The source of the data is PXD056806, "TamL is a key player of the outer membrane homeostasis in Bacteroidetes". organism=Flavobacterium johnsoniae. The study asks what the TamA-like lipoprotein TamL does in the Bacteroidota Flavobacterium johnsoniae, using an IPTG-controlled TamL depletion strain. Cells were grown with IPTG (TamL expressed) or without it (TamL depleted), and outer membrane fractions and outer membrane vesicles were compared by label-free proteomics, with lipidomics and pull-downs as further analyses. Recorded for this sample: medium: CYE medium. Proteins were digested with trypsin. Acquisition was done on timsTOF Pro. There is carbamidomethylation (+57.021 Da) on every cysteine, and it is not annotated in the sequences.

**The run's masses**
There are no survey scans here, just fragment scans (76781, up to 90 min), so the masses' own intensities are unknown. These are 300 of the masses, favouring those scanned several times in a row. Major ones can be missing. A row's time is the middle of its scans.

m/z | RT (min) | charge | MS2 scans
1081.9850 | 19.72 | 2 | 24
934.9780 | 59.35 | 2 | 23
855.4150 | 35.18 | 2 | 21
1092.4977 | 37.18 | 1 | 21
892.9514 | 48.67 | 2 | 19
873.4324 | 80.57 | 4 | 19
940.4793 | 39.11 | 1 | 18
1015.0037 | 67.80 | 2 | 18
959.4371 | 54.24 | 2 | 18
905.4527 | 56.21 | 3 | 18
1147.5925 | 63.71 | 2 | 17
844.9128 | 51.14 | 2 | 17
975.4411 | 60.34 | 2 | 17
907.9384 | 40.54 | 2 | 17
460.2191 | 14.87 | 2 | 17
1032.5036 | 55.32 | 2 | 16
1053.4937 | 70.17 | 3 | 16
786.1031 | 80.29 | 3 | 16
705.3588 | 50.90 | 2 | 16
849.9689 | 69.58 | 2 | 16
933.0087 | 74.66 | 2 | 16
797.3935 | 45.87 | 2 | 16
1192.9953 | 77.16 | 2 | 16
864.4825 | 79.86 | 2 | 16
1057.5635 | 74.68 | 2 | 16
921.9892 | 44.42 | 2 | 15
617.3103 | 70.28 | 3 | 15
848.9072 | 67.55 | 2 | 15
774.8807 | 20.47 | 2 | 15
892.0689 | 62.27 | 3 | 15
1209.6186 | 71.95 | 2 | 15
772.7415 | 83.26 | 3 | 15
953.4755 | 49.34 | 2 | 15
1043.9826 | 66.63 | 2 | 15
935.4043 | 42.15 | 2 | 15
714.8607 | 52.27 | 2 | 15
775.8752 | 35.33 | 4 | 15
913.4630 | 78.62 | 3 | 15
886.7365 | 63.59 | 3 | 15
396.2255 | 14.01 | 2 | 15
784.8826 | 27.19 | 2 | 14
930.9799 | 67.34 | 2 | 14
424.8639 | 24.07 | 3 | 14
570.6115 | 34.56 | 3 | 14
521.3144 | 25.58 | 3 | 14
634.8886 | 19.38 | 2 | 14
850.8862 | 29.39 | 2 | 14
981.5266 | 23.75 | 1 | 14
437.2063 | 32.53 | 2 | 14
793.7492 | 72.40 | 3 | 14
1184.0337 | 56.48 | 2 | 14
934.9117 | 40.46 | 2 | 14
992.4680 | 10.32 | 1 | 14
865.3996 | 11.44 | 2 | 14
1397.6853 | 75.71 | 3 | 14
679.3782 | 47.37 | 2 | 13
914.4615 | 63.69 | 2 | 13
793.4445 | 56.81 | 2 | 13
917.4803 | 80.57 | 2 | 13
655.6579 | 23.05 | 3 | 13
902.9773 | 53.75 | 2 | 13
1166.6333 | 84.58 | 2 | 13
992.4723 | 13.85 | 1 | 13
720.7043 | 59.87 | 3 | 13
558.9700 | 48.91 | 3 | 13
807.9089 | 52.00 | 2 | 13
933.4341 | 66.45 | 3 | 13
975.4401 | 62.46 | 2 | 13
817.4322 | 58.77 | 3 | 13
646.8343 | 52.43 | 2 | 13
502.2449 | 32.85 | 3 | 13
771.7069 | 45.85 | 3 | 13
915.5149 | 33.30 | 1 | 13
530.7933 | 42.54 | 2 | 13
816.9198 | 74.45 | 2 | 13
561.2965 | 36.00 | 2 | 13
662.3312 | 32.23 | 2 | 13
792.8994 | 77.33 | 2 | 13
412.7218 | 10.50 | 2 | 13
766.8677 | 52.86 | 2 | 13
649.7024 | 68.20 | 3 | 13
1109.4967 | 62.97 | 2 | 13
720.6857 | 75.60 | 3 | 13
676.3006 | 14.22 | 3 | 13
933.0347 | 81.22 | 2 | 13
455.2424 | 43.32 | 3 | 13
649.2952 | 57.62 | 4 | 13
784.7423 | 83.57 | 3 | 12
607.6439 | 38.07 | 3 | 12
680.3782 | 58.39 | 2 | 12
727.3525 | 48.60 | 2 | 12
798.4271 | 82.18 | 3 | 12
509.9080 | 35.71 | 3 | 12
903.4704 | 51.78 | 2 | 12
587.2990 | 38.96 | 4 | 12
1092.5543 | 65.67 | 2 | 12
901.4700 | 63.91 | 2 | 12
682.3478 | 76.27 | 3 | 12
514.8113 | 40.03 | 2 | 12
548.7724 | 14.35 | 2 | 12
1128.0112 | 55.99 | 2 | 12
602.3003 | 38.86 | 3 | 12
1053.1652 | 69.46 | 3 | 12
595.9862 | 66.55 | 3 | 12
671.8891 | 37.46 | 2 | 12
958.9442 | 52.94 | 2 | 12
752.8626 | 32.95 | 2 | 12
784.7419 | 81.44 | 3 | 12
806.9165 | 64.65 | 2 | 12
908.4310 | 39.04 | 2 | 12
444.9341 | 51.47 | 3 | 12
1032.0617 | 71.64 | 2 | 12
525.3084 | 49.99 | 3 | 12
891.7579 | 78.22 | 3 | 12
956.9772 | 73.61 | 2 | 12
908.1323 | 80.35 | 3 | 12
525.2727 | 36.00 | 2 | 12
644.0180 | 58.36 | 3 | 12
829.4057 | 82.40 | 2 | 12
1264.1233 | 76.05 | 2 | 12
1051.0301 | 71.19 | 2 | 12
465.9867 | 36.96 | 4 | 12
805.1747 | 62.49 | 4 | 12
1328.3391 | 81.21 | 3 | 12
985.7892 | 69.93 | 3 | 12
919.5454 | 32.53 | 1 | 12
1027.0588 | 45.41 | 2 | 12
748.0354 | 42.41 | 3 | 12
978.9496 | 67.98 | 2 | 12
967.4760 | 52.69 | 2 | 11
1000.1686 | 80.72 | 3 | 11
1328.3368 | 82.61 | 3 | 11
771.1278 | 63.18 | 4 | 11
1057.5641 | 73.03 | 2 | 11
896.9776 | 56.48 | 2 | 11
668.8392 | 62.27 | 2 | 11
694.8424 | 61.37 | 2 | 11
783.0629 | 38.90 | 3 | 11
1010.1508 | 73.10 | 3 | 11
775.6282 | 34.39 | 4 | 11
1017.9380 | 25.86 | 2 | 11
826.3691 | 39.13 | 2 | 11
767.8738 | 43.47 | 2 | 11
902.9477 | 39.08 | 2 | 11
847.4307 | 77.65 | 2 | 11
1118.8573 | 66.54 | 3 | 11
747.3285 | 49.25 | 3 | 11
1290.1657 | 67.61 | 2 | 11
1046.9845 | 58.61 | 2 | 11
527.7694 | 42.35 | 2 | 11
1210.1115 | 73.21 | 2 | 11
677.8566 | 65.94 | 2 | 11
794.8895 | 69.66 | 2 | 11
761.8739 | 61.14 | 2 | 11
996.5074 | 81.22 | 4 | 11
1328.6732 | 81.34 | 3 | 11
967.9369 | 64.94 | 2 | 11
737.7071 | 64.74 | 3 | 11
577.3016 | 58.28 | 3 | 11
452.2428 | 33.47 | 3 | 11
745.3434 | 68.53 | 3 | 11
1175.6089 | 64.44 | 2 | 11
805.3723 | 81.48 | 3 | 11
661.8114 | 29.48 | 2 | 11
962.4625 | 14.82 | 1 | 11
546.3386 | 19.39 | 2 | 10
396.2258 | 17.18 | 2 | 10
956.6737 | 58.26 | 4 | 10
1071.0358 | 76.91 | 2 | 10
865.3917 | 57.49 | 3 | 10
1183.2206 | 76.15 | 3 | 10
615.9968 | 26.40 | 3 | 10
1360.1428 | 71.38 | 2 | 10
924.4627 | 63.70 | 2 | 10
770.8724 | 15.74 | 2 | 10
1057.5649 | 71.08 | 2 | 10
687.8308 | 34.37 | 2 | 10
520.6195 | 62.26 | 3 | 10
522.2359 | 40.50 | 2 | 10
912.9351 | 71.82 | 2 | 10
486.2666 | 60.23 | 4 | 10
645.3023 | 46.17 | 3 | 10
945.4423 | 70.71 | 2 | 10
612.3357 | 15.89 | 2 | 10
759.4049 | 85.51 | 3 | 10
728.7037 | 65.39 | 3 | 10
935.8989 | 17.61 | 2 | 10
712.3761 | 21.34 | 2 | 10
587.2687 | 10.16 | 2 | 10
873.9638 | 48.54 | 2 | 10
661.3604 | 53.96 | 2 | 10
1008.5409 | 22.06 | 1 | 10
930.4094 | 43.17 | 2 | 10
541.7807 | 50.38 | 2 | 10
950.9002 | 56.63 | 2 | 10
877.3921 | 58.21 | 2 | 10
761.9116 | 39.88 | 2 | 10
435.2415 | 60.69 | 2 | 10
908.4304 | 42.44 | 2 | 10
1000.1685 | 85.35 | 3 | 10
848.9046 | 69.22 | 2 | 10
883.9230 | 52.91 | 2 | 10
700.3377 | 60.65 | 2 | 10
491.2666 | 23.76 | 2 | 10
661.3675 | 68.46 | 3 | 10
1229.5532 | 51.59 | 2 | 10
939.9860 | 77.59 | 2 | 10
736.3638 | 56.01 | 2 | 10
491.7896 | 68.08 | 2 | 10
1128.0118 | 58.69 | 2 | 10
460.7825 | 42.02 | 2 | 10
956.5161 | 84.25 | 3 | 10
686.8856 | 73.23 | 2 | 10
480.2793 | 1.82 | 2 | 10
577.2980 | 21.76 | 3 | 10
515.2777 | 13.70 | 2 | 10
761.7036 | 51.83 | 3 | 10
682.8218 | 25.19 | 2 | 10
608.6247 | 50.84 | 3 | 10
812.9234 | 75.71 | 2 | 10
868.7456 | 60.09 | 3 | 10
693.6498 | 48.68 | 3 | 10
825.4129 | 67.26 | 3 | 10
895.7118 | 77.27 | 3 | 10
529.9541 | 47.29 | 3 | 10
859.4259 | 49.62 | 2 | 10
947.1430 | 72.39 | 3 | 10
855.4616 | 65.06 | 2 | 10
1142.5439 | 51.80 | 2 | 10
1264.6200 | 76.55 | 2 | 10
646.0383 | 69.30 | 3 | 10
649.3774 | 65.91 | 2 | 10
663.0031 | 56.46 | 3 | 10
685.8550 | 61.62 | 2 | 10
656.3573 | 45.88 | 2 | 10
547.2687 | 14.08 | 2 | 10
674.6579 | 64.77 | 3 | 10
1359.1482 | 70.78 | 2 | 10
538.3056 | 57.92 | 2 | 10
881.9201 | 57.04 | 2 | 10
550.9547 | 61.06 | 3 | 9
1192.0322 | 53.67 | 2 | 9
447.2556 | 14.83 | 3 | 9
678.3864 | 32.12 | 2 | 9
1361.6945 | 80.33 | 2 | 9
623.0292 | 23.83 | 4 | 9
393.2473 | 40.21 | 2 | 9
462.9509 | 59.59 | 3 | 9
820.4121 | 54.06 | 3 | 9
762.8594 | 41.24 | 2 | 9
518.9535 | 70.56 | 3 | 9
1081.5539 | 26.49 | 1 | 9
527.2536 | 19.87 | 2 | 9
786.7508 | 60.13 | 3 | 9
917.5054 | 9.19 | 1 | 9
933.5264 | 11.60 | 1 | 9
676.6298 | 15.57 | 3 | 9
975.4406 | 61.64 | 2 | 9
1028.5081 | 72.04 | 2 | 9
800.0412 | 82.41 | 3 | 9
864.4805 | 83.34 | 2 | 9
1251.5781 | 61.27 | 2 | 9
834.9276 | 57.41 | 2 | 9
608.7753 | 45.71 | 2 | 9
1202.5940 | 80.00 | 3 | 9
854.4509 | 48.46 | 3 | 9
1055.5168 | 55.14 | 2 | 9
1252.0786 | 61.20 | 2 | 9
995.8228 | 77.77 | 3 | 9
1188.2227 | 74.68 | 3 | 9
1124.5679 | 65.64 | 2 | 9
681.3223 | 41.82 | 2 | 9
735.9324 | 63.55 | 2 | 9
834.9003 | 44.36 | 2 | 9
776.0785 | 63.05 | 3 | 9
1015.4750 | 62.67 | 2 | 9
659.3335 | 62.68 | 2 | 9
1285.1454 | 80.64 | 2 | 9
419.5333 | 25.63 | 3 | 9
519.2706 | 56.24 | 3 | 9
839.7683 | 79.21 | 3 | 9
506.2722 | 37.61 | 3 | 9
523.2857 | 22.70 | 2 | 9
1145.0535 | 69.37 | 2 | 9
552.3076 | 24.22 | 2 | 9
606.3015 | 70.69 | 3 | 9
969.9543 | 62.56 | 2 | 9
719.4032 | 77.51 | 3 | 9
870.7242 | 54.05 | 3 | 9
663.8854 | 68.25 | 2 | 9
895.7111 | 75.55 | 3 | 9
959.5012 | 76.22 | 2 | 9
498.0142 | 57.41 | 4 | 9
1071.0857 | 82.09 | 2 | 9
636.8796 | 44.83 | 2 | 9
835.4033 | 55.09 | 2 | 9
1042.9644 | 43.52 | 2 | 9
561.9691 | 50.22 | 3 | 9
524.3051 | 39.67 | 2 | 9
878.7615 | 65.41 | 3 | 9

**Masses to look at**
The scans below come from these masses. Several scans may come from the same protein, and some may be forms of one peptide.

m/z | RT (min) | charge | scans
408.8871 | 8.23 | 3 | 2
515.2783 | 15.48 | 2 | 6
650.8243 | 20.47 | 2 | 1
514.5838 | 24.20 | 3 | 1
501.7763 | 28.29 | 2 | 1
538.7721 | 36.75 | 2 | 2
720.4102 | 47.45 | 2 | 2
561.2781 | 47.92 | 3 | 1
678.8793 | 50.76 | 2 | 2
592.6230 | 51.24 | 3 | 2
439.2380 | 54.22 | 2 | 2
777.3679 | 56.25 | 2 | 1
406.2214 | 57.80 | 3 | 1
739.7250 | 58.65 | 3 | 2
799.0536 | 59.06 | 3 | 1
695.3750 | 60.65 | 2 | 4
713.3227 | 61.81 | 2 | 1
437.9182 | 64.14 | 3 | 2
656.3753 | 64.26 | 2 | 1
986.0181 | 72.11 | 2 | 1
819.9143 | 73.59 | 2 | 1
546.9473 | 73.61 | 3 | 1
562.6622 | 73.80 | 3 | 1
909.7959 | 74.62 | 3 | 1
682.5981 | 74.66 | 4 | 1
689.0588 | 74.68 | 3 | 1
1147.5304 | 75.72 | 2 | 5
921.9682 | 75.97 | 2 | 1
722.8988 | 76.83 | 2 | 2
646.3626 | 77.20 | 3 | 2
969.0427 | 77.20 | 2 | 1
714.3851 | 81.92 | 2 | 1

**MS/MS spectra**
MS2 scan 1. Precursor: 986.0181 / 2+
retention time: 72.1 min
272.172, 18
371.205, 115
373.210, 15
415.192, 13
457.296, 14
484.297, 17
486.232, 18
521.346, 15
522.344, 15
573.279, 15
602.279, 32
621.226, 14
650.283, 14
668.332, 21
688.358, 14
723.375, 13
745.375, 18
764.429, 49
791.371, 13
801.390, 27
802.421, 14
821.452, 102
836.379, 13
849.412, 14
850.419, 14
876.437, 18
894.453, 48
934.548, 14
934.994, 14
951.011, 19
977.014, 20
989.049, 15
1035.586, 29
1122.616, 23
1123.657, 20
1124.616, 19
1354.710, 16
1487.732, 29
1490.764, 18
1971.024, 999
Best candidate: AIWIDSYSTIGGADFVKK
ID confidence: probable
Source protein: Substrate import-associated zinc metallohydrolase lipoprotein (SAMN05444388_11093, A0A1M5SS23)
Matched peaks:
ion	m/z
p	1971.024
b3	371.205
y8	821.452
y7	764.429
y10	1035.586
y14	1487.732
y11	1122.616
b6-H2O	668.332
p-H2O++	977.014
b4	484.297
y13-H2O	1354.710
y4	521.346
y9	934.548
b7 isotope	850.419
b7	849.412

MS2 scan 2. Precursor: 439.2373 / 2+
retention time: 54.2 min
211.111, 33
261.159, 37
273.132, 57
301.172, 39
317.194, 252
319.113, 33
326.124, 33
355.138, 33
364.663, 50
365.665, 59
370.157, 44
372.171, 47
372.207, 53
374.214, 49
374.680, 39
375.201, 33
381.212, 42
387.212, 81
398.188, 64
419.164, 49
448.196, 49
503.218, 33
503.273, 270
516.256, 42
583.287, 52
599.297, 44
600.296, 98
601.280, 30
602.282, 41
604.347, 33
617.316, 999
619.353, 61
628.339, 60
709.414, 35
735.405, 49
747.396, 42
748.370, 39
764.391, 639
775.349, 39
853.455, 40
Best candidate: LFNWAAR
ID confidence: secure
Source protein: Glycosyltransferase (BKM63_01930, A0A1J7CQZ4)
Matched peaks:
ion	m/z
y5	617.316
y6	764.391
y4	503.273
y3	317.194
int(FNW)	448.196
b2	261.159
b3	375.201

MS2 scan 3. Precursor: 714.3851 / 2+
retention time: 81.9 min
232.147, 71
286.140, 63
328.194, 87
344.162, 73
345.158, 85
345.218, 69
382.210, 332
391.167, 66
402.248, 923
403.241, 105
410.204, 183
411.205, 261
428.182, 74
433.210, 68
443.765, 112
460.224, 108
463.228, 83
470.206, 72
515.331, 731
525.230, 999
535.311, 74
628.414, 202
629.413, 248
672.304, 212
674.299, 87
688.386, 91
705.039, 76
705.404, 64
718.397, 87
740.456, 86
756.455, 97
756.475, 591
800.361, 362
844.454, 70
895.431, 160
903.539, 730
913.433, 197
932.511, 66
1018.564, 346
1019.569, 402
Best candidate: [Gln->pyro-Glu]-QAGGLDFQLLGIGR
ID confidence: secure
Source protein: Glucosamine-6-phosphate deaminase (nagB, A5FAF3)
Matched peaks:
ion	m/z
b6	525.230
y4	402.248
y5	515.331
y8	903.539
y7	756.475
y9 isotope	1019.569
b8	800.361
y9	1018.564
a5	382.210
b7	672.304
y6	628.414
b9	913.433
b5	410.204
b9-H2O	895.431
y8-NH3++	443.765
y3-NH3	328.194
y3	345.218
int(GLDF)	433.210
int(GLD)	286.140

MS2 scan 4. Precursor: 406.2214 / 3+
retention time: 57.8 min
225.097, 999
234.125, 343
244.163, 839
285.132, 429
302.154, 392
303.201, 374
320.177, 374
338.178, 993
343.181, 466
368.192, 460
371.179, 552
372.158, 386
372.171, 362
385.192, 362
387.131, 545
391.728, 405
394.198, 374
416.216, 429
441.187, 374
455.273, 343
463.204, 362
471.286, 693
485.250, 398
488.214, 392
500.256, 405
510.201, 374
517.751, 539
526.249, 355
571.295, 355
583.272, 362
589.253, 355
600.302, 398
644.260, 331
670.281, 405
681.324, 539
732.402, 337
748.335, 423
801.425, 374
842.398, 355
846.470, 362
Best candidate: LSHFNFNLPK
ID confidence: probable
Source protein: S-adenosylmethionine:tRNA ribosyltransferase-isomerase (queA, A5FMM5)
Matched peaks:
ion	m/z
b3	338.178
y2	244.163
y4	471.286
y8-NH3++	500.256
b4	485.250
b3-H2O	320.177
b7-H2O	842.398
b4-H2O++	234.125
y6	732.402

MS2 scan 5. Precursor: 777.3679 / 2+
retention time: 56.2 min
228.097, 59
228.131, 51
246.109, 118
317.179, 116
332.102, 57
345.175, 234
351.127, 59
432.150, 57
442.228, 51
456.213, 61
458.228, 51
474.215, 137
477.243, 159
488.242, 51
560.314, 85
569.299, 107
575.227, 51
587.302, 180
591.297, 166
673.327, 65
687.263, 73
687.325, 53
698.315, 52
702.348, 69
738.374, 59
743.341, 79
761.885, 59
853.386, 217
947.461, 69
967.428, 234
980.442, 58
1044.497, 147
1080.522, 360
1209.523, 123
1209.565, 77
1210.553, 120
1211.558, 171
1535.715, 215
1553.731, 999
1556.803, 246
Best candidate: TSGVELNDFNCGLK
ID confidence: secure
Source protein: Glycosyltransferase (BKM63_01930, A0A1J7CQZ4)
Matched peaks:
ion	m/z
p	1553.731
y9	1080.522
y8	967.428
b4	345.175
y7	853.386
b6	587.302
y5	591.297
y4	477.243
b5	474.215
b3	246.109
a4	317.179
b6-H2O	569.299
y10	1209.565
b5-H2O	456.213
b3-H2O	228.097
y6	738.374
int(NCG)	332.102

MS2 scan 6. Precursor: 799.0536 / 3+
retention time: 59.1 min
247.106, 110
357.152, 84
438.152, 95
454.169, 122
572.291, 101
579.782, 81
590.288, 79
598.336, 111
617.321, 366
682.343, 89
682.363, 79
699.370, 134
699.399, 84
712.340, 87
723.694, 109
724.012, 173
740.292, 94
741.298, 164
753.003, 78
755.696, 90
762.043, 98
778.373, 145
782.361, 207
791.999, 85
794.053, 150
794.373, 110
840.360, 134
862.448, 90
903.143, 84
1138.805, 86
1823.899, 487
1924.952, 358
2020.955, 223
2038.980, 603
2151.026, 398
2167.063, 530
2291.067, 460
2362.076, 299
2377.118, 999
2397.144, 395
Best candidate: NNQNTGGAYIEKDQYTYFIR
ID confidence: probable
Source protein: Cobalt-zinc-cadmium resistance protein CzcA (SAMN05444388_104237, A0A1M5MNE7)
Matched peaks:
ion	m/z
y17	2038.980
y18	2167.063
y15	1823.899
y9++	617.321
y16	1924.952
y17-H2O	2020.955
b15-NH3++	840.360
b4-NH3	454.169
y4	598.336
b8-NH3	740.292
y6	862.448
b3	357.152
y5-NH3	682.363

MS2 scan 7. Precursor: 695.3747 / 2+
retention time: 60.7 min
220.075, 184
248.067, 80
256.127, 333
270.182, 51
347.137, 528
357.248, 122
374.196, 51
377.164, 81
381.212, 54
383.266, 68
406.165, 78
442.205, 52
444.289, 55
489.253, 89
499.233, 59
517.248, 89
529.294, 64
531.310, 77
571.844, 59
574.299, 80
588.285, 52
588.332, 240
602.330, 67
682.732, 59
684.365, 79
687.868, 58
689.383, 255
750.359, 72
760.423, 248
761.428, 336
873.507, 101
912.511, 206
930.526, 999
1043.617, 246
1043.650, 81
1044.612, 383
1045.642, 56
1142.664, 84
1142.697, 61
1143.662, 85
Best candidate: SCVLGLATGSSPIK
ID confidence: secure
Source protein: Glucosamine-6-phosphate deaminase (nagB, A5FAF3)
Matched peaks:
ion	m/z
y10	930.526
b3	347.137
y7	689.383
y8	760.423
y11	1043.617
y6	588.332
y10-H2O	912.511
a2	220.075
y3	357.248
y9	873.507
b5	517.248
y12 isotope	1143.662
y12	1142.664
b2	248.067
y5	531.310
int(VLGL)	383.266
b5-H2O	499.233
y12++	571.844
y4	444.289
b4-H2O	442.205
int(VLG)	270.182

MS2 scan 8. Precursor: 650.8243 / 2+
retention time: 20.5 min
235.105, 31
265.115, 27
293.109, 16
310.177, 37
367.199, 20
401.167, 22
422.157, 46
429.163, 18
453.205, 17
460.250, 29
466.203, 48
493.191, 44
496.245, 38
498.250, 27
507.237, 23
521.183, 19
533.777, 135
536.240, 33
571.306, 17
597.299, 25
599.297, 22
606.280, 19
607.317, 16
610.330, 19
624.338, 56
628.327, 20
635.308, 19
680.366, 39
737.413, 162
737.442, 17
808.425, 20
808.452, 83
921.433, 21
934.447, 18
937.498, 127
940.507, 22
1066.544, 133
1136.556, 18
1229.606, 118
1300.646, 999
Best candidate: AYEEAIKEGYK
ID confidence: secure
Source protein: S-adenosylmethionine:tRNA ribosyltransferase-isomerase (queA, A5FMM5)
Matched peaks:
ion	m/z
p	1300.646
y6	737.413
y9++	533.777
y9	1066.544
y8	937.498
y10	1229.606
y7	808.452
y5	624.338
int(YEE)	422.157
b4	493.191
y4	496.245
y2	310.177
b2	235.105
y8-H2O++	460.250
y3	367.199
b8	934.447
y5-NH3	607.317

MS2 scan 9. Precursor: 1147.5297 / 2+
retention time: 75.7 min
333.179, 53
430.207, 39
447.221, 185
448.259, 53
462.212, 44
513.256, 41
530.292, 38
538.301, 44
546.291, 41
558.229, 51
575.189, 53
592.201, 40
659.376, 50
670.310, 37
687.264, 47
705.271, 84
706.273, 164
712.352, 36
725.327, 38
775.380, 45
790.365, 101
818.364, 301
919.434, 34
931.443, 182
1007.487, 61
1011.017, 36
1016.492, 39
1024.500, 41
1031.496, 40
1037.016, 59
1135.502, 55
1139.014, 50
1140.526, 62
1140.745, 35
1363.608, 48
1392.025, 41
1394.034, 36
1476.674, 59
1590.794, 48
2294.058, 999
Best candidate: MDSEELIITQEACDIVNEGK
ID confidence: probable
Source protein: S-adenosylmethionine:tRNA ribosyltransferase-isomerase (queA, A5FMM5)
Matched peaks:
ion	m/z
p	2294.058
b7	818.364
y4	447.221
b8	931.443
a7	790.365
b6	705.271
y3	333.179
y6	659.376
p-NH3++	1139.014
y12	1363.608
b6-H2O	687.264
y5	546.291
y18++	1024.500
b5	592.201

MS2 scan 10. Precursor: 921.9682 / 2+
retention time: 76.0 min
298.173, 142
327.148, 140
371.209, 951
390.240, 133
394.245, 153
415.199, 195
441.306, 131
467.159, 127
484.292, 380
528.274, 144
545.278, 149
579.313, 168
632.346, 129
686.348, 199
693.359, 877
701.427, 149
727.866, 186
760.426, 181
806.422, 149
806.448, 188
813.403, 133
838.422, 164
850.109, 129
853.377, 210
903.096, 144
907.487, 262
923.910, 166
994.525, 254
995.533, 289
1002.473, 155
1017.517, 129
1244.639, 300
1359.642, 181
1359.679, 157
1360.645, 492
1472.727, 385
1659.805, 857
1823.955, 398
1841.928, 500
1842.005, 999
Relative to scan 1, the neutral mass is about 128.10 Da lighter. The peaks in common include that scan's b3 and b4. Shifted by that mass: that scan's y8 to 693.359 (y7 here), y9 to 806.448 (y8 here), y10 to 907.487 (y9 here), y11 to 994.525 (y10 here), y14 to 1359.642 (y13 here).
Best candidate: AIWIDSYSTIGGADFVK
ID confidence: secure
Source protein: Substrate import-associated zinc metallohydrolase lipoprotein (SAMN05444388_11093, A0A1M5SS23)
Matched peaks:
ion	m/z
b3	371.209
y7	693.359
y14	1472.727
b4	484.292
y12	1244.639
y10 isotope	995.533
y9	907.487
y10	994.525
b6	686.348
int(WID)	415.199
y8	806.448
y14-H2O++	727.866
y13	1359.642
y5	579.313

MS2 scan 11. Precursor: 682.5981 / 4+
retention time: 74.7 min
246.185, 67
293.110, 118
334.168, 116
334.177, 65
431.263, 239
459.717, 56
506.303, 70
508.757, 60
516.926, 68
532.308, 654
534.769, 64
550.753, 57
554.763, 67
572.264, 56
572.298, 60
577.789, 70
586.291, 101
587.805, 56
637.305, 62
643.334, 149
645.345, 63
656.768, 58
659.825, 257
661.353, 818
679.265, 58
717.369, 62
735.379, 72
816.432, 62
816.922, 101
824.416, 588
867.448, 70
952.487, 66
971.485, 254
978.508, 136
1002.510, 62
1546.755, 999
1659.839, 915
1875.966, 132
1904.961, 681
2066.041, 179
Best candidate: YIGLKDENTHFLDLPFYETGQVK
ID confidence: secure
Source protein: Glucosamine-6-phosphate deaminase (nagB, A5FAF3)
Matched peaks:
ion	m/z
b13	1546.755
b14	1659.839
y6	661.353
y5	532.308
y7	824.416
b11++	659.825
y8	971.485
y4	431.263
b10++	586.291
y2	246.185
b16++	952.487
b3	334.177
y9++	534.769
b9-H2O++	508.757

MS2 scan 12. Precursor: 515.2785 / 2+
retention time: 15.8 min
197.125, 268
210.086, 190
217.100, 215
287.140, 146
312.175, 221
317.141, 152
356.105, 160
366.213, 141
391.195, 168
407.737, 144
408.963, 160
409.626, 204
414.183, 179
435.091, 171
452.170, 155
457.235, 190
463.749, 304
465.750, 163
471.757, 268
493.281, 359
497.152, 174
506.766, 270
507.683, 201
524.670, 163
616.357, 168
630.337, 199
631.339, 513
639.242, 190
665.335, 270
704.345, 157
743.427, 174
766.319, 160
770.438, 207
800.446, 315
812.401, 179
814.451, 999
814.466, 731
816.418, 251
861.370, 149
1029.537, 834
Best candidate: SQALHAGFAK
ID confidence: secure
Source protein: Glycosyltransferase (BKM63_01930, A0A1J7CQZ4)
Matched peaks:
ion	m/z
y8	814.451
y5	493.281
p-NH3++	506.766
b7	665.335
y9++	471.757
y6	630.337
b8	812.401
y7	743.427
b3	287.140
y8++	407.737

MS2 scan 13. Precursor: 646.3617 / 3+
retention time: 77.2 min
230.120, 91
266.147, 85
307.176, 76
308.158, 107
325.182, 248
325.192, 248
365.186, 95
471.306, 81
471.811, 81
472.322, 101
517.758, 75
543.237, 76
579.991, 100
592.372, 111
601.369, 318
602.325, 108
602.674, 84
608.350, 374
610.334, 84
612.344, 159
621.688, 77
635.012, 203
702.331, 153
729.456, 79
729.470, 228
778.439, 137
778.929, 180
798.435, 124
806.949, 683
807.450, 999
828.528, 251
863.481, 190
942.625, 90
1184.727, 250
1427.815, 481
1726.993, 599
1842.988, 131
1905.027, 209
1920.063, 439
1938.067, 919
Best candidate: NPLGQEDIEIVKEIIAR
ID confidence: secure
Source protein: Glucosamine-6-phosphate deaminase (nagB, A5FAF3)
Matched peaks:
ion	m/z
y14++ isotope	807.450
y14++	806.949
y12	1427.815
y16+++	608.350
y5	601.369
y7	828.528
b3	325.192
y15++	863.481
y13++	778.439
y14-NH3++	798.435
y10++	592.372
b3-NH3	308.158
y4	472.322
b4-NH3	365.186
y8++	471.306
y8++ isotope	471.811
y6	729.456
b3-H2O	307.176

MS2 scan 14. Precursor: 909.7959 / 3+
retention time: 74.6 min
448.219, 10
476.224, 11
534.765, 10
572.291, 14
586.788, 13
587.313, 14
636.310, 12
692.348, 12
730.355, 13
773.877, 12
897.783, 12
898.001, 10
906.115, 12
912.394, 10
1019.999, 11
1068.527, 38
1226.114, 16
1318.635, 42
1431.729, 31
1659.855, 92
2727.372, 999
Best candidate: YIGLKDENTHFLDLPFYETGQVK
ID confidence: uncertain
Source protein: Glucosamine-6-phosphate deaminase (nagB, A5FAF3), if the peptide is right
Matched peaks:
ion	m/z
p	2727.372
b14	1659.855
b11	1318.635
y9	1068.527
b12	1431.729
y21++	1226.114
b13++	773.877
y9++	534.765

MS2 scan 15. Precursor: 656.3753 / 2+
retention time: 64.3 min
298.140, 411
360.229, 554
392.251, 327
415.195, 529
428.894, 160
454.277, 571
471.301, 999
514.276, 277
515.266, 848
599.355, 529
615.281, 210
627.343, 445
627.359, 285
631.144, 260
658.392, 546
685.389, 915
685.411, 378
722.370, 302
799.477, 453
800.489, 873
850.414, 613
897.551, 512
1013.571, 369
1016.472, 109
Best candidate: LWDVLVDPARK
ID confidence: probable
Source protein: S-adenosylmethionine:tRNA ribosyltransferase-isomerase (queA, A5FMM5)
Matched peaks:
ion	m/z
y4	471.301
y6	685.389
y4-NH3	454.277
b3	415.195
a5	599.355
y8	897.551
b5	627.343
b4	514.276

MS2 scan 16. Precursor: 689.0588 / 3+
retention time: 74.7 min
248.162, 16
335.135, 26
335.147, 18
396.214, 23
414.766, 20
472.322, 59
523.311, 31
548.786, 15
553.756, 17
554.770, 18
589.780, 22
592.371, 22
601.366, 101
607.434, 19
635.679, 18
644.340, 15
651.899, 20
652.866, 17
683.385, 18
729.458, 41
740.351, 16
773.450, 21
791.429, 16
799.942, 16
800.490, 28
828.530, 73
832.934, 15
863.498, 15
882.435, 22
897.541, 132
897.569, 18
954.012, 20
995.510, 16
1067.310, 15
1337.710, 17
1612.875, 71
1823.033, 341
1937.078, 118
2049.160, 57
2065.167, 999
Compared with scan 13, this peptide measures about 128.09 Da heavier. Shared peaks include that scan's y4, y5, y6, y7, y10++ and y15++.
Best candidate: KNPLGQEDIEIVKEIIAR
ID confidence: secure
Source protein: Glucosamine-6-phosphate deaminase (nagB, A5FAF3)
Matched peaks:
ion	m/z
p	2065.167
y16	1823.033
y17	1937.078
y5	601.366
y7	828.530
y14	1612.875
y4	472.322
y6	729.458
y10++	592.371
b8	882.435
y7++	414.766
p-NH3+++	683.385
b9	995.510
y15++	863.498

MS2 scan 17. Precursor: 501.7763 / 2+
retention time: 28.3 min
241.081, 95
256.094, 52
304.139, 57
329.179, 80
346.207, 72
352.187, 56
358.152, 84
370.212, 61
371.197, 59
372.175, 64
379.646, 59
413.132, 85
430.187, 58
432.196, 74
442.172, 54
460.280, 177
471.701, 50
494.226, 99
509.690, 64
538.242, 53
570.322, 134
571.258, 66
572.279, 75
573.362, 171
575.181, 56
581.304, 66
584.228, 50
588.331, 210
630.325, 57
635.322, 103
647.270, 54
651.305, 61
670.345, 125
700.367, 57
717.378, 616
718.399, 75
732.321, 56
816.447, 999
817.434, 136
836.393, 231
Best candidate: SVVEEIQAK
ID confidence: secure
Source protein: Cobalt-zinc-cadmium resistance protein CzcA (SAMN05444388_104237, A0A1M5MNE7)
Matched peaks:
ion	m/z
y7	816.447
y6	717.378
y5	588.331
y5-H2O	570.322
y3-NH3	329.179
y3	346.207
int(EEI)	372.175

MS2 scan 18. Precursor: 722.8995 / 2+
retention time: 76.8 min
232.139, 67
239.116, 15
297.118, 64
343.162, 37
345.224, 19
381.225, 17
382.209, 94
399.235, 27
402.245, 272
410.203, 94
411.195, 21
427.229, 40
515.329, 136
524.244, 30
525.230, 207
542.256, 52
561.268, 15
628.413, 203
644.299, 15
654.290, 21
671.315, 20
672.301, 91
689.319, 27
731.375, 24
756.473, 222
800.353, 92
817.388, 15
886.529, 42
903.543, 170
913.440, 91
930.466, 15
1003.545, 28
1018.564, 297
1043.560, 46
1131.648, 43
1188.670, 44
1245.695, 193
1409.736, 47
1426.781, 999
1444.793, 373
Compared with scan 3, this peptide measures about 17.03 Da heavier. The peaks in common include scan 3's y3, y4, y5, y6, y7, y8 and y9. Moved by the same mass: that scan's b5 to 427.229, b6 to 542.256, b7 to 689.319, b8 to 817.388, b9 to 930.466.
Best candidate: QAGGLDFQLLGIGR
ID confidence: secure
Source protein: Glucosamine-6-phosphate deaminase (nagB, A5FAF3)
Matched peaks:
ion	m/z
p	1444.793
y9	1018.564
y4	402.245
y7	756.473
b6-NH3	525.230
y6	628.413
y12	1245.695
y8	903.543
y5	515.329
b5-NH3	410.203
b8-NH3	800.353
b9-NH3	913.440
b7-NH3	672.301
y2	232.139
b4-NH3	297.118
b6	542.256
b10	1043.560
y11	1188.670
y10	1131.648
b5	427.229
int(GGLD)	343.162
b6-H2O	524.244
b7	689.319
a5	399.235
b7-H2O	671.315
y3	345.224
b9	930.466
b3-H2O	239.116
b8	817.388

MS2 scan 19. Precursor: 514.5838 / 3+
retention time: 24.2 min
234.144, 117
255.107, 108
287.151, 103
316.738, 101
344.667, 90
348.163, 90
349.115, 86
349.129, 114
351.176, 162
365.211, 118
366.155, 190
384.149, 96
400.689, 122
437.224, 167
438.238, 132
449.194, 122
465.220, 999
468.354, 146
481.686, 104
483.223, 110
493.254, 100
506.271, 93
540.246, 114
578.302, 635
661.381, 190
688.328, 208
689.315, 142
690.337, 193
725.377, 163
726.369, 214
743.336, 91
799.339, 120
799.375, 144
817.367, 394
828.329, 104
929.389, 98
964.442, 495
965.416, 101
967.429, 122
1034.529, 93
Best candidate: NHNVIFENS[Dehydrated]AEASK
ID confidence: outside chance
Alternative assignments: NHNVIFENSAE[Dehydrated]ASK, outside chance
Source protein: Glucosamine-6-phosphate deaminase (nagB, A5FAF3), if the peptide is right
Matched peaks (top candidate):
ion	m/z
b4	465.220
b5	578.302
y9	964.442
y8	817.367
y7	688.328
b3	366.155
a4	437.224
b6	725.377
int(HNV)	351.176
b13-H2O++	689.315
y2	234.144
b3-NH3	349.129
int(NS[Dehydrated]A)	255.107
int(ENS[Dehydrated]A)	384.149
y7++	344.667

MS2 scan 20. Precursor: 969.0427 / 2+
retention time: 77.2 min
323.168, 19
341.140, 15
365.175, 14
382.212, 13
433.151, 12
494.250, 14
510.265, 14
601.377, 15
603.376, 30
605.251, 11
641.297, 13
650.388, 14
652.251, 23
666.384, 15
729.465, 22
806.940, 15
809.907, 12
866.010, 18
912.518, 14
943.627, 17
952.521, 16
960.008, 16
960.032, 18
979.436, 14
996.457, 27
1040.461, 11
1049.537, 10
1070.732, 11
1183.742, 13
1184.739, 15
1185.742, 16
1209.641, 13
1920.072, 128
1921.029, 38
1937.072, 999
The same neutral mass as scan 13, in a different charge state and at about the same time. The peaks in common include scan 13's y5, y6 and y14++.
Best candidate: NPLGQEDIEIVKEIIAR
ID confidence: probable
Source protein: Glucosamine-6-phosphate deaminase (nagB, A5FAF3)
Matched peaks:
ion	m/z
p	1937.072
b9	996.457
y6	729.465
p-H2O++	960.032
y10 2nd isotope	1185.742
y10 isotope	1184.739
y5	601.377
y14++	806.940
b5	510.265
b9-NH3	979.436
b4	382.212
y10	1183.742

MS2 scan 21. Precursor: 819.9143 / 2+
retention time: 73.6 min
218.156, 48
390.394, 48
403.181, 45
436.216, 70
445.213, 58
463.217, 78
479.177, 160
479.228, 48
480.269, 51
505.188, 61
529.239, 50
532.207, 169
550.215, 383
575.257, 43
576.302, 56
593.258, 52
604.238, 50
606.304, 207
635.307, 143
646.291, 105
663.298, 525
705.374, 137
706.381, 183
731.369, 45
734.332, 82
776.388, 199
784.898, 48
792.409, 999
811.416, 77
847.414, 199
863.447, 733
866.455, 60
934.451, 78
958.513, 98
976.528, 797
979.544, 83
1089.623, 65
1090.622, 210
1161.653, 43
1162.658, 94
Best candidate: AEYDAILASVTDATAK
ID confidence: probable
Source protein: Substrate import-associated zinc metallohydrolase lipoprotein (SAMN05444388_11093, A0A1M5SS23)
Matched peaks:
ion	m/z
y8	792.409
y10	976.528
y9	863.447
b6	663.298
b5	550.215
y6	606.304
b7	776.388
b8	847.414
b5-H2O	532.207
b4	479.177
a6	635.307
y7	705.374
y10-H2O	958.513
int(YDAI)	463.217
b9	934.451
y11	1089.623
int(SVTD)	403.181

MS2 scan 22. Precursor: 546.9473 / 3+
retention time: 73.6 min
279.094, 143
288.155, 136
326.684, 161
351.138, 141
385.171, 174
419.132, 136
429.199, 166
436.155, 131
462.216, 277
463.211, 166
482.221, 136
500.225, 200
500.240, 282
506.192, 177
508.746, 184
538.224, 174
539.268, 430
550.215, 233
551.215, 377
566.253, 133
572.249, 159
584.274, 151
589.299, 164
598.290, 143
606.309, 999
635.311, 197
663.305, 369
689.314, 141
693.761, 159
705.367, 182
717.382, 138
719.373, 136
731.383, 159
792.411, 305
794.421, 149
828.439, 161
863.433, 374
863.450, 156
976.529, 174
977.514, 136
The same neutral mass as scan 21, in a different charge state and at about the same time. Recurring here: scan 21's b5, b6, y6, y7, y8, y9 and y10.
Best candidate: AEYDAILASVTDATAK
ID confidence: probable
Source protein: Substrate import-associated zinc metallohydrolase lipoprotein (SAMN05444388_11093, A0A1M5SS23)
Matched peaks:
ion	m/z
y6	606.309
b6	663.305
y8	792.411
b5	550.215
y7	705.367
y10	976.529
y9	863.450
int(SVT)	288.155

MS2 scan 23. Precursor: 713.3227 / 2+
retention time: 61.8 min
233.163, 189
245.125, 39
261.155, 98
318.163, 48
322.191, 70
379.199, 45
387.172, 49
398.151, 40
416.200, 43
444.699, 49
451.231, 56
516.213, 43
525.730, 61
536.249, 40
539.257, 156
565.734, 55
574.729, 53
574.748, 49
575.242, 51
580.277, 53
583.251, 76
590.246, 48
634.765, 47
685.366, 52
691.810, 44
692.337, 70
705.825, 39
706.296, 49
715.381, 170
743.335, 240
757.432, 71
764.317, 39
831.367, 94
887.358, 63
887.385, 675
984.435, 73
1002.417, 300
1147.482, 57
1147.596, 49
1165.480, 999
Best candidate: FLYDGSYEEFR
ID confidence: secure
Source protein: S-adenosylmethionine:tRNA ribosyltransferase-isomerase (queA, A5FMM5)
Matched peaks:
ion	m/z
y9	1165.480
y7	887.385
y8	1002.417
y5	743.335
a2	233.163
b4	539.257
b2	261.155
y9++	583.251
y2	322.191
y9-H2O	1147.482
y3	451.231
y9-NH3++	574.729
y4	580.277

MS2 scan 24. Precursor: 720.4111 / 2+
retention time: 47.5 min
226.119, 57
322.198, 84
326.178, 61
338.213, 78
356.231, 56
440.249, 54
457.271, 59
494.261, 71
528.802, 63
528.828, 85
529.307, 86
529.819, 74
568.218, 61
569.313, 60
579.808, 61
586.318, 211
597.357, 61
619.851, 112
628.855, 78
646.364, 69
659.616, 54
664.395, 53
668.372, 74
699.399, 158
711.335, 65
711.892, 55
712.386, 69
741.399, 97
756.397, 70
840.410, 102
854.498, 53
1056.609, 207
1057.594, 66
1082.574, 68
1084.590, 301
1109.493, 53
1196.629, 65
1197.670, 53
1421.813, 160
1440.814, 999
Best candidate: NKLTELGETPIPK
ID confidence: secure
Source protein: S-adenosylmethionine:tRNA ribosyltransferase-isomerase (queA, A5FMM5)
Matched peaks:
ion	m/z
y10	1084.590
b5	586.318
b6	699.399
b3-H2O	338.213
b11	1196.629
b4	457.271
b2-NH3	226.119
b3	356.231
p-NH3++	711.892
b4-NH3	440.249
y8	854.498
y11	1197.670

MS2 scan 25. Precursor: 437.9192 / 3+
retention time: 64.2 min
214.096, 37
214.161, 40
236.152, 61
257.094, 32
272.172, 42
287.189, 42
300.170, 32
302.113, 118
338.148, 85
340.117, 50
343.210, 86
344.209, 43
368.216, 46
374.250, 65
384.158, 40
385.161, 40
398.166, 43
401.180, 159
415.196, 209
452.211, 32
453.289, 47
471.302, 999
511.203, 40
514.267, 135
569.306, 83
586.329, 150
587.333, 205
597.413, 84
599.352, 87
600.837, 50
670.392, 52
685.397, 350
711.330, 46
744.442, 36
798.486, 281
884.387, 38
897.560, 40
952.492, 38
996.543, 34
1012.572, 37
The same neutral mass as scan 15, in a different charge state and at about the same time. Shared peaks include scan 15's b3, b4, y4, y6 and y8.
Best candidate: LWDVLVDPARK
ID confidence: secure
Source protein: S-adenosylmethionine:tRNA ribosyltransferase-isomerase (queA, A5FMM5)
Matched peaks:
ion	m/z
y4	471.302
y6	685.397
y7	798.486
b3	415.196
int(WDV)	401.180
y5	586.329
b4	514.267
int(WD)	302.113
y5-NH3	569.306
y3	374.250
y4++	236.152
y4-H2O	453.289
a2	272.172
y8	897.560
y9	1012.572
b2	300.170

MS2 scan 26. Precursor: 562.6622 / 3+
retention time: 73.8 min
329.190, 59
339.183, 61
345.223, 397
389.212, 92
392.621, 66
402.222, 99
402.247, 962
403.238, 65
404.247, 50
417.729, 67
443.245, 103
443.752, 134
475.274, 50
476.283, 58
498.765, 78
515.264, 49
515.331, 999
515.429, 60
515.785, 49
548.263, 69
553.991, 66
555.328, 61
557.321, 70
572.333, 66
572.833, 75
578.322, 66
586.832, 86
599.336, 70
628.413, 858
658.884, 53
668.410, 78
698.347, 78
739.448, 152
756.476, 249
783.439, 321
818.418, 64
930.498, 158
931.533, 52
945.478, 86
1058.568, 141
Against scan 18, this peptide measures about 241.18 Da heavier. The peaks in common include that scan's y3, y4, y5, y6 and y7. Moved by the same mass: scan 18's b5 to 668.410 (b7 here), b6 to 783.439 (b8 here), b7 to 930.498 (b9 here), b8 to 1058.568 (b10 here).
Best candidate: IKQAGGLDFQLLGIGR
ID confidence: secure
Source protein: Glucosamine-6-phosphate deaminase (nagB, A5FAF3)
Matched peaks:
ion	m/z
y5	515.331
y4	402.247
y6	628.413
y3	345.223
b8	783.439
y7	756.476
b9	930.498
y7-NH3	739.448
b10	1058.568
b7	668.410
y10-H2O++	557.321
b6	555.328

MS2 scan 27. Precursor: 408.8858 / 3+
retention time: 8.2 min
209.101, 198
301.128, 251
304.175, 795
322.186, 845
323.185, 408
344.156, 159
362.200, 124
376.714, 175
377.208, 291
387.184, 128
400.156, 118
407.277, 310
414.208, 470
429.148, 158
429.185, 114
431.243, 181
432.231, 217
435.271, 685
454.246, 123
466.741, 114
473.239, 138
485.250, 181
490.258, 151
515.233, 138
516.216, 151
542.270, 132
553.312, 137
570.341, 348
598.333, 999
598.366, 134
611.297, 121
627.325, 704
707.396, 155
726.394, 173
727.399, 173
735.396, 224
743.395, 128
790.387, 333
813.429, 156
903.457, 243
Best candidate: HAILYHQSQK
ID confidence: secure
Source protein: Glucosamine-6-phosphate deaminase (nagB, A5FAF3)
Matched peaks:
ion	m/z
b5	598.333
b3	322.186
b3-H2O	304.175
y5	627.325
b4	435.271
a5	570.341
y6	790.387
a4	407.277
int(YH)	301.128
y7	903.457
b6	735.396
b7++	432.231
b2	209.101
int(QSQ)	344.156
a6	707.396
y4	490.258
int(YHQS)	516.216
y4-NH3	473.239
int(LYHQ)	542.270
y6-NH3++	387.184
y3	362.200
int(YHQ)	429.185
b8-H2O++	466.741

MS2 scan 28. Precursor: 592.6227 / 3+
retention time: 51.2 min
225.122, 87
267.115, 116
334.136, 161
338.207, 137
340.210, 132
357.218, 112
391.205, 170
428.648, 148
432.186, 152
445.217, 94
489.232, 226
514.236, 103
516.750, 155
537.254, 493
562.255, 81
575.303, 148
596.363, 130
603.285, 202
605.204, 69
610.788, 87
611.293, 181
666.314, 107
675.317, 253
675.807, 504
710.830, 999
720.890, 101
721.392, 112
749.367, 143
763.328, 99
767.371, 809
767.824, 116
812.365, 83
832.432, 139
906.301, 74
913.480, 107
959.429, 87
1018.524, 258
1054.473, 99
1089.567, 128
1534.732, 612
Best candidate: ELLAEFPAENRDESR
ID confidence: probable
Source protein: S-adenosylmethionine:tRNA ribosyltransferase-isomerase (queA, A5FMM5)
Matched peaks:
ion	m/z
y12++	710.830
y13++	767.371
y9++	537.254
y11++	675.317
b3-H2O	338.207
b2-H2O	225.122
y10++	610.788
y8-NH3	959.429

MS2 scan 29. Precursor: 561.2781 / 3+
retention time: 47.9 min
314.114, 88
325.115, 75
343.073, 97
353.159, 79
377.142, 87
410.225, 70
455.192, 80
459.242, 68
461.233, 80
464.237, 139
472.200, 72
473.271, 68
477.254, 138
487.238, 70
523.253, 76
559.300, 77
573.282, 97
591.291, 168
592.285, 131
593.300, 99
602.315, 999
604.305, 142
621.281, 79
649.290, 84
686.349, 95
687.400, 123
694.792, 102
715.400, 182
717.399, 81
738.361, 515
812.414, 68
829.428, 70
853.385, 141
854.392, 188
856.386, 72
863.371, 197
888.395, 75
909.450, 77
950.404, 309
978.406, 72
Relative to scan 5, the neutral mass is about 128.09 Da heavier. Shared peaks include scan 5's y4, y5, y6 and y7. Shifted by that mass: scan 5's b4 to 473.271 (b5 here), b5 to 602.315 (b6 here), b6 to 715.400 (b7 here).
Best candidate: KTSGVELNDFNCGLK
ID confidence: secure
Source protein: Glycosyltransferase (BKM63_01930, A0A1J7CQZ4)
Matched peaks:
ion	m/z
b6	602.315
y6	738.361
y8-NH3	950.404
b7	715.400
y5	591.291
y7	853.385
y4	477.254
a7	687.400
y4-H2O	459.242
b5	473.271
b8-NH3	812.414

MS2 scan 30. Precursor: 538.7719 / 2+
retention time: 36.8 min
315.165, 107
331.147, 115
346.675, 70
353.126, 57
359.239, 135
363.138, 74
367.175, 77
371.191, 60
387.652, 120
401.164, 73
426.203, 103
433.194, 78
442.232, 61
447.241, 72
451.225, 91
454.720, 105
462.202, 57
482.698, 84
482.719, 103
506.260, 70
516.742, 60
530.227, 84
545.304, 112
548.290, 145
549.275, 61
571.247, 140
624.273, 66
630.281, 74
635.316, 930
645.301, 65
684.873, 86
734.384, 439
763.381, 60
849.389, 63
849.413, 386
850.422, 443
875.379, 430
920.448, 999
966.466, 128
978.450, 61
Best candidate: GVADVSTWGGK
ID confidence: secure
Source protein: Cobalt-zinc-cadmium resistance protein CzcA (SAMN05444388_104237, A0A1M5MNE7)
Matched peaks:
ion	m/z
y9	920.448
y6	635.316
y7	734.384
y8	849.413
y5	548.290
y4	447.241
b5	442.232

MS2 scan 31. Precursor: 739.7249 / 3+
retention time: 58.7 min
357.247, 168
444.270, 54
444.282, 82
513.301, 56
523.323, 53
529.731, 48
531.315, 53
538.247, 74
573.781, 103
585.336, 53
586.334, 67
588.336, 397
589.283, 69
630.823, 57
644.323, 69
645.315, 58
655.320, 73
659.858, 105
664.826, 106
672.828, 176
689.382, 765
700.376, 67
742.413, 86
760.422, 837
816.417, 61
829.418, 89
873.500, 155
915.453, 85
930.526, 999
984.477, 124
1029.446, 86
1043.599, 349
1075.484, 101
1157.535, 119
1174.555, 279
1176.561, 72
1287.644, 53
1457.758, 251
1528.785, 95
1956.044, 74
Compared with scan 7, the neutral mass is about 827.42 Da heavier. Shared peaks include that scan's y4, y5, y6, y7, y8, y9, y10 and y11. Shifted by that mass: scan 7's b2 to 1075.484 (b9 here), b3 to 1174.555 (b10 here).
Best candidate: LKQTNNESCVLGLATGSSPIK
ID confidence: secure
Source protein: Glucosamine-6-phosphate deaminase (nagB, A5FAF3)
Matched peaks:
ion	m/z
y10	930.526
y8	760.422
y7	689.382
y6	588.336
y11	1043.599
b10	1174.555
b13	1457.758
b12++	672.828
y3	357.247
y9	873.500
b10-NH3	1157.535
b9	1075.484
b14	1528.785
y8-H2O	742.413
b8	915.453
y4	444.282
b9++	538.247
b11++	644.323
y5-H2O	513.301
y5	531.315
b11	1287.644
b5	585.336
b9-NH3++	529.731

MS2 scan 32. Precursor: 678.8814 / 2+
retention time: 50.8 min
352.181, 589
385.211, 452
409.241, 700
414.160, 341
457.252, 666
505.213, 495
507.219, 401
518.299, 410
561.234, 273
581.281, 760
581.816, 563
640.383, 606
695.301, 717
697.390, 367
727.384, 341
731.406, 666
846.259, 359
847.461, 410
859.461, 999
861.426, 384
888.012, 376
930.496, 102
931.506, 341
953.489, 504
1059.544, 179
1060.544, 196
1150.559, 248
Best candidate: AIIEAQAAAETIR
ID confidence: secure
Source protein: Flotillin (SAMN05444388_10855, A0A1M5R9L7)
Matched peaks:
ion	m/z
y8	859.461
b4-H2O	409.241
y7	731.406
y4	518.299
b7	697.390
y10 isotope	1060.544
y10	1059.544
y9	930.496

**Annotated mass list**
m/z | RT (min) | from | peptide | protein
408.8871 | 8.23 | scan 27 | HAILYHQSQK | nagB
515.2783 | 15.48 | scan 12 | SQALHAGFAK | Glycosyltransferase (A0A1J7CQZ4)
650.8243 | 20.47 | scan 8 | AYEEAIKEGYK | queA
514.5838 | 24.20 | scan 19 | NHNVIFENS[Dehydrated]AEASK (only a guess) | nagB, if the peptide is right
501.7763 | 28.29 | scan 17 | SVVEEIQAK | Cobalt-zinc-cadmium resistance protein CzcA (A0A1M5MNE7)
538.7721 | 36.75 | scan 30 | GVADVSTWGGK | Cobalt-zinc-cadmium resistance protein CzcA (A0A1M5MNE7)
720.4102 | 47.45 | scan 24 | NKLTELGETPIPK | queA
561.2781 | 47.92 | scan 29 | KTSGVELNDFNCGLK | Glycosyltransferase (A0A1J7CQZ4)
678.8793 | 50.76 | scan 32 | AIIEAQAAAETIR | Flotillin (A0A1M5R9L7)
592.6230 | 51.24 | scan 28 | ELLAEFPAENRDESR | queA
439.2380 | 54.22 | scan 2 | LFNWAAR | Glycosyltransferase (A0A1J7CQZ4)
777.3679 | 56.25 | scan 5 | TSGVELNDFNCGLK | Glycosyltransferase (A0A1J7CQZ4)
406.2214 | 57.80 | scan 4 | LSHFNFNLPK | queA
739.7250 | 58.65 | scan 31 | LKQTNNESCVLGLATGSSPIK | nagB
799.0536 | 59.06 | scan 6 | NNQNTGGAYIEKDQYTYFIR | Cobalt-zinc-cadmium resistance protein CzcA (A0A1M5MNE7)
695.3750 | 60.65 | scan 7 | SCVLGLATGSSPIK | nagB
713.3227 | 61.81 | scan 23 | FLYDGSYEEFR | queA
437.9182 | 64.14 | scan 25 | LWDVLVDPARK | queA
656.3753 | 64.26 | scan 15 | LWDVLVDPARK | queA
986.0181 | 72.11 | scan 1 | AIWIDSYSTIGGADFVKK | Substrate import-associated zinc metallohydrolase lipoprotein (A0A1M5SS23)
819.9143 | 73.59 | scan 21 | AEYDAILASVTDATAK | Substrate import-associated zinc metallohydrolase lipoprotein (A0A1M5SS23)
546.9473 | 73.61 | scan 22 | AEYDAILASVTDATAK | Substrate import-associated zinc metallohydrolase lipoprotein (A0A1M5SS23)
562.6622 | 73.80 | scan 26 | IKQAGGLDFQLLGIGR | nagB
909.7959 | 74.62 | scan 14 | YIGLKDENTHFLDLPFYETGQVK (uncertain) | nagB, if the peptide is right
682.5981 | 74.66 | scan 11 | YIGLKDENTHFLDLPFYETGQVK | nagB
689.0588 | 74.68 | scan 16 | KNPLGQEDIEIVKEIIAR | nagB
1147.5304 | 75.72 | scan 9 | MDSEELIITQEACDIVNEGK | queA
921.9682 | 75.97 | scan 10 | AIWIDSYSTIGGADFVK | Substrate import-associated zinc metallohydrolase lipoprotein (A0A1M5SS23)
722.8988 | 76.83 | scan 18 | QAGGLDFQLLGIGR | nagB
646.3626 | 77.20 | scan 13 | NPLGQEDIEIVKEIIAR | nagB
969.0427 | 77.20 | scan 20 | NPLGQEDIEIVKEIIAR | nagB
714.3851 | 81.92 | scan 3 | [Gln->pyro-Glu]-QAGGLDFQLLGIGR | nagB

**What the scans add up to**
- Scans 1, 10, 21 and 22: 3 peptides of Substrate import-associated zinc metallohydrolase lipoprotein (SAMN05444388_11093, A0A1M5SS23). These scans cover residues 93-110 and 234-249 of its 288 residues.
- Scans 2, 5, 12 and 29: 4 peptides of Glycosyltransferase (BKM63_01930, A0A1J7CQZ4). These scans cover residues 73-82 and 137-158 of its 318 residues.
- Scans 3, 7, 11, 13, 16, 18, 20, 26, 27 and 31: 8 peptides of Glucosamine-6-phosphate deaminase (nagB, A5FAF3). These scans cover residues 48-68, 148-163, 471-511 and 586-595 of its 642 residues. Scans 14 and 19 may belong here too.
- Scans 4, 8, 9, 15, 23, 24, 25 and 28: 7 peptides of S-adenosylmethionine:tRNA ribosyltransferase-isomerase (queA, A5FMM5). These scans cover residues 3-27, 93-103, 135-158, 232-251 and 328-338 of its 349 residues.
- Scans 6, 17 and 30: 3 peptides of Cobalt-zinc-cadmium resistance protein CzcA (SAMN05444388_104237, A0A1M5MNE7). These scans cover residues 177-187, 217-236 and 838-846 of its 1039 residues.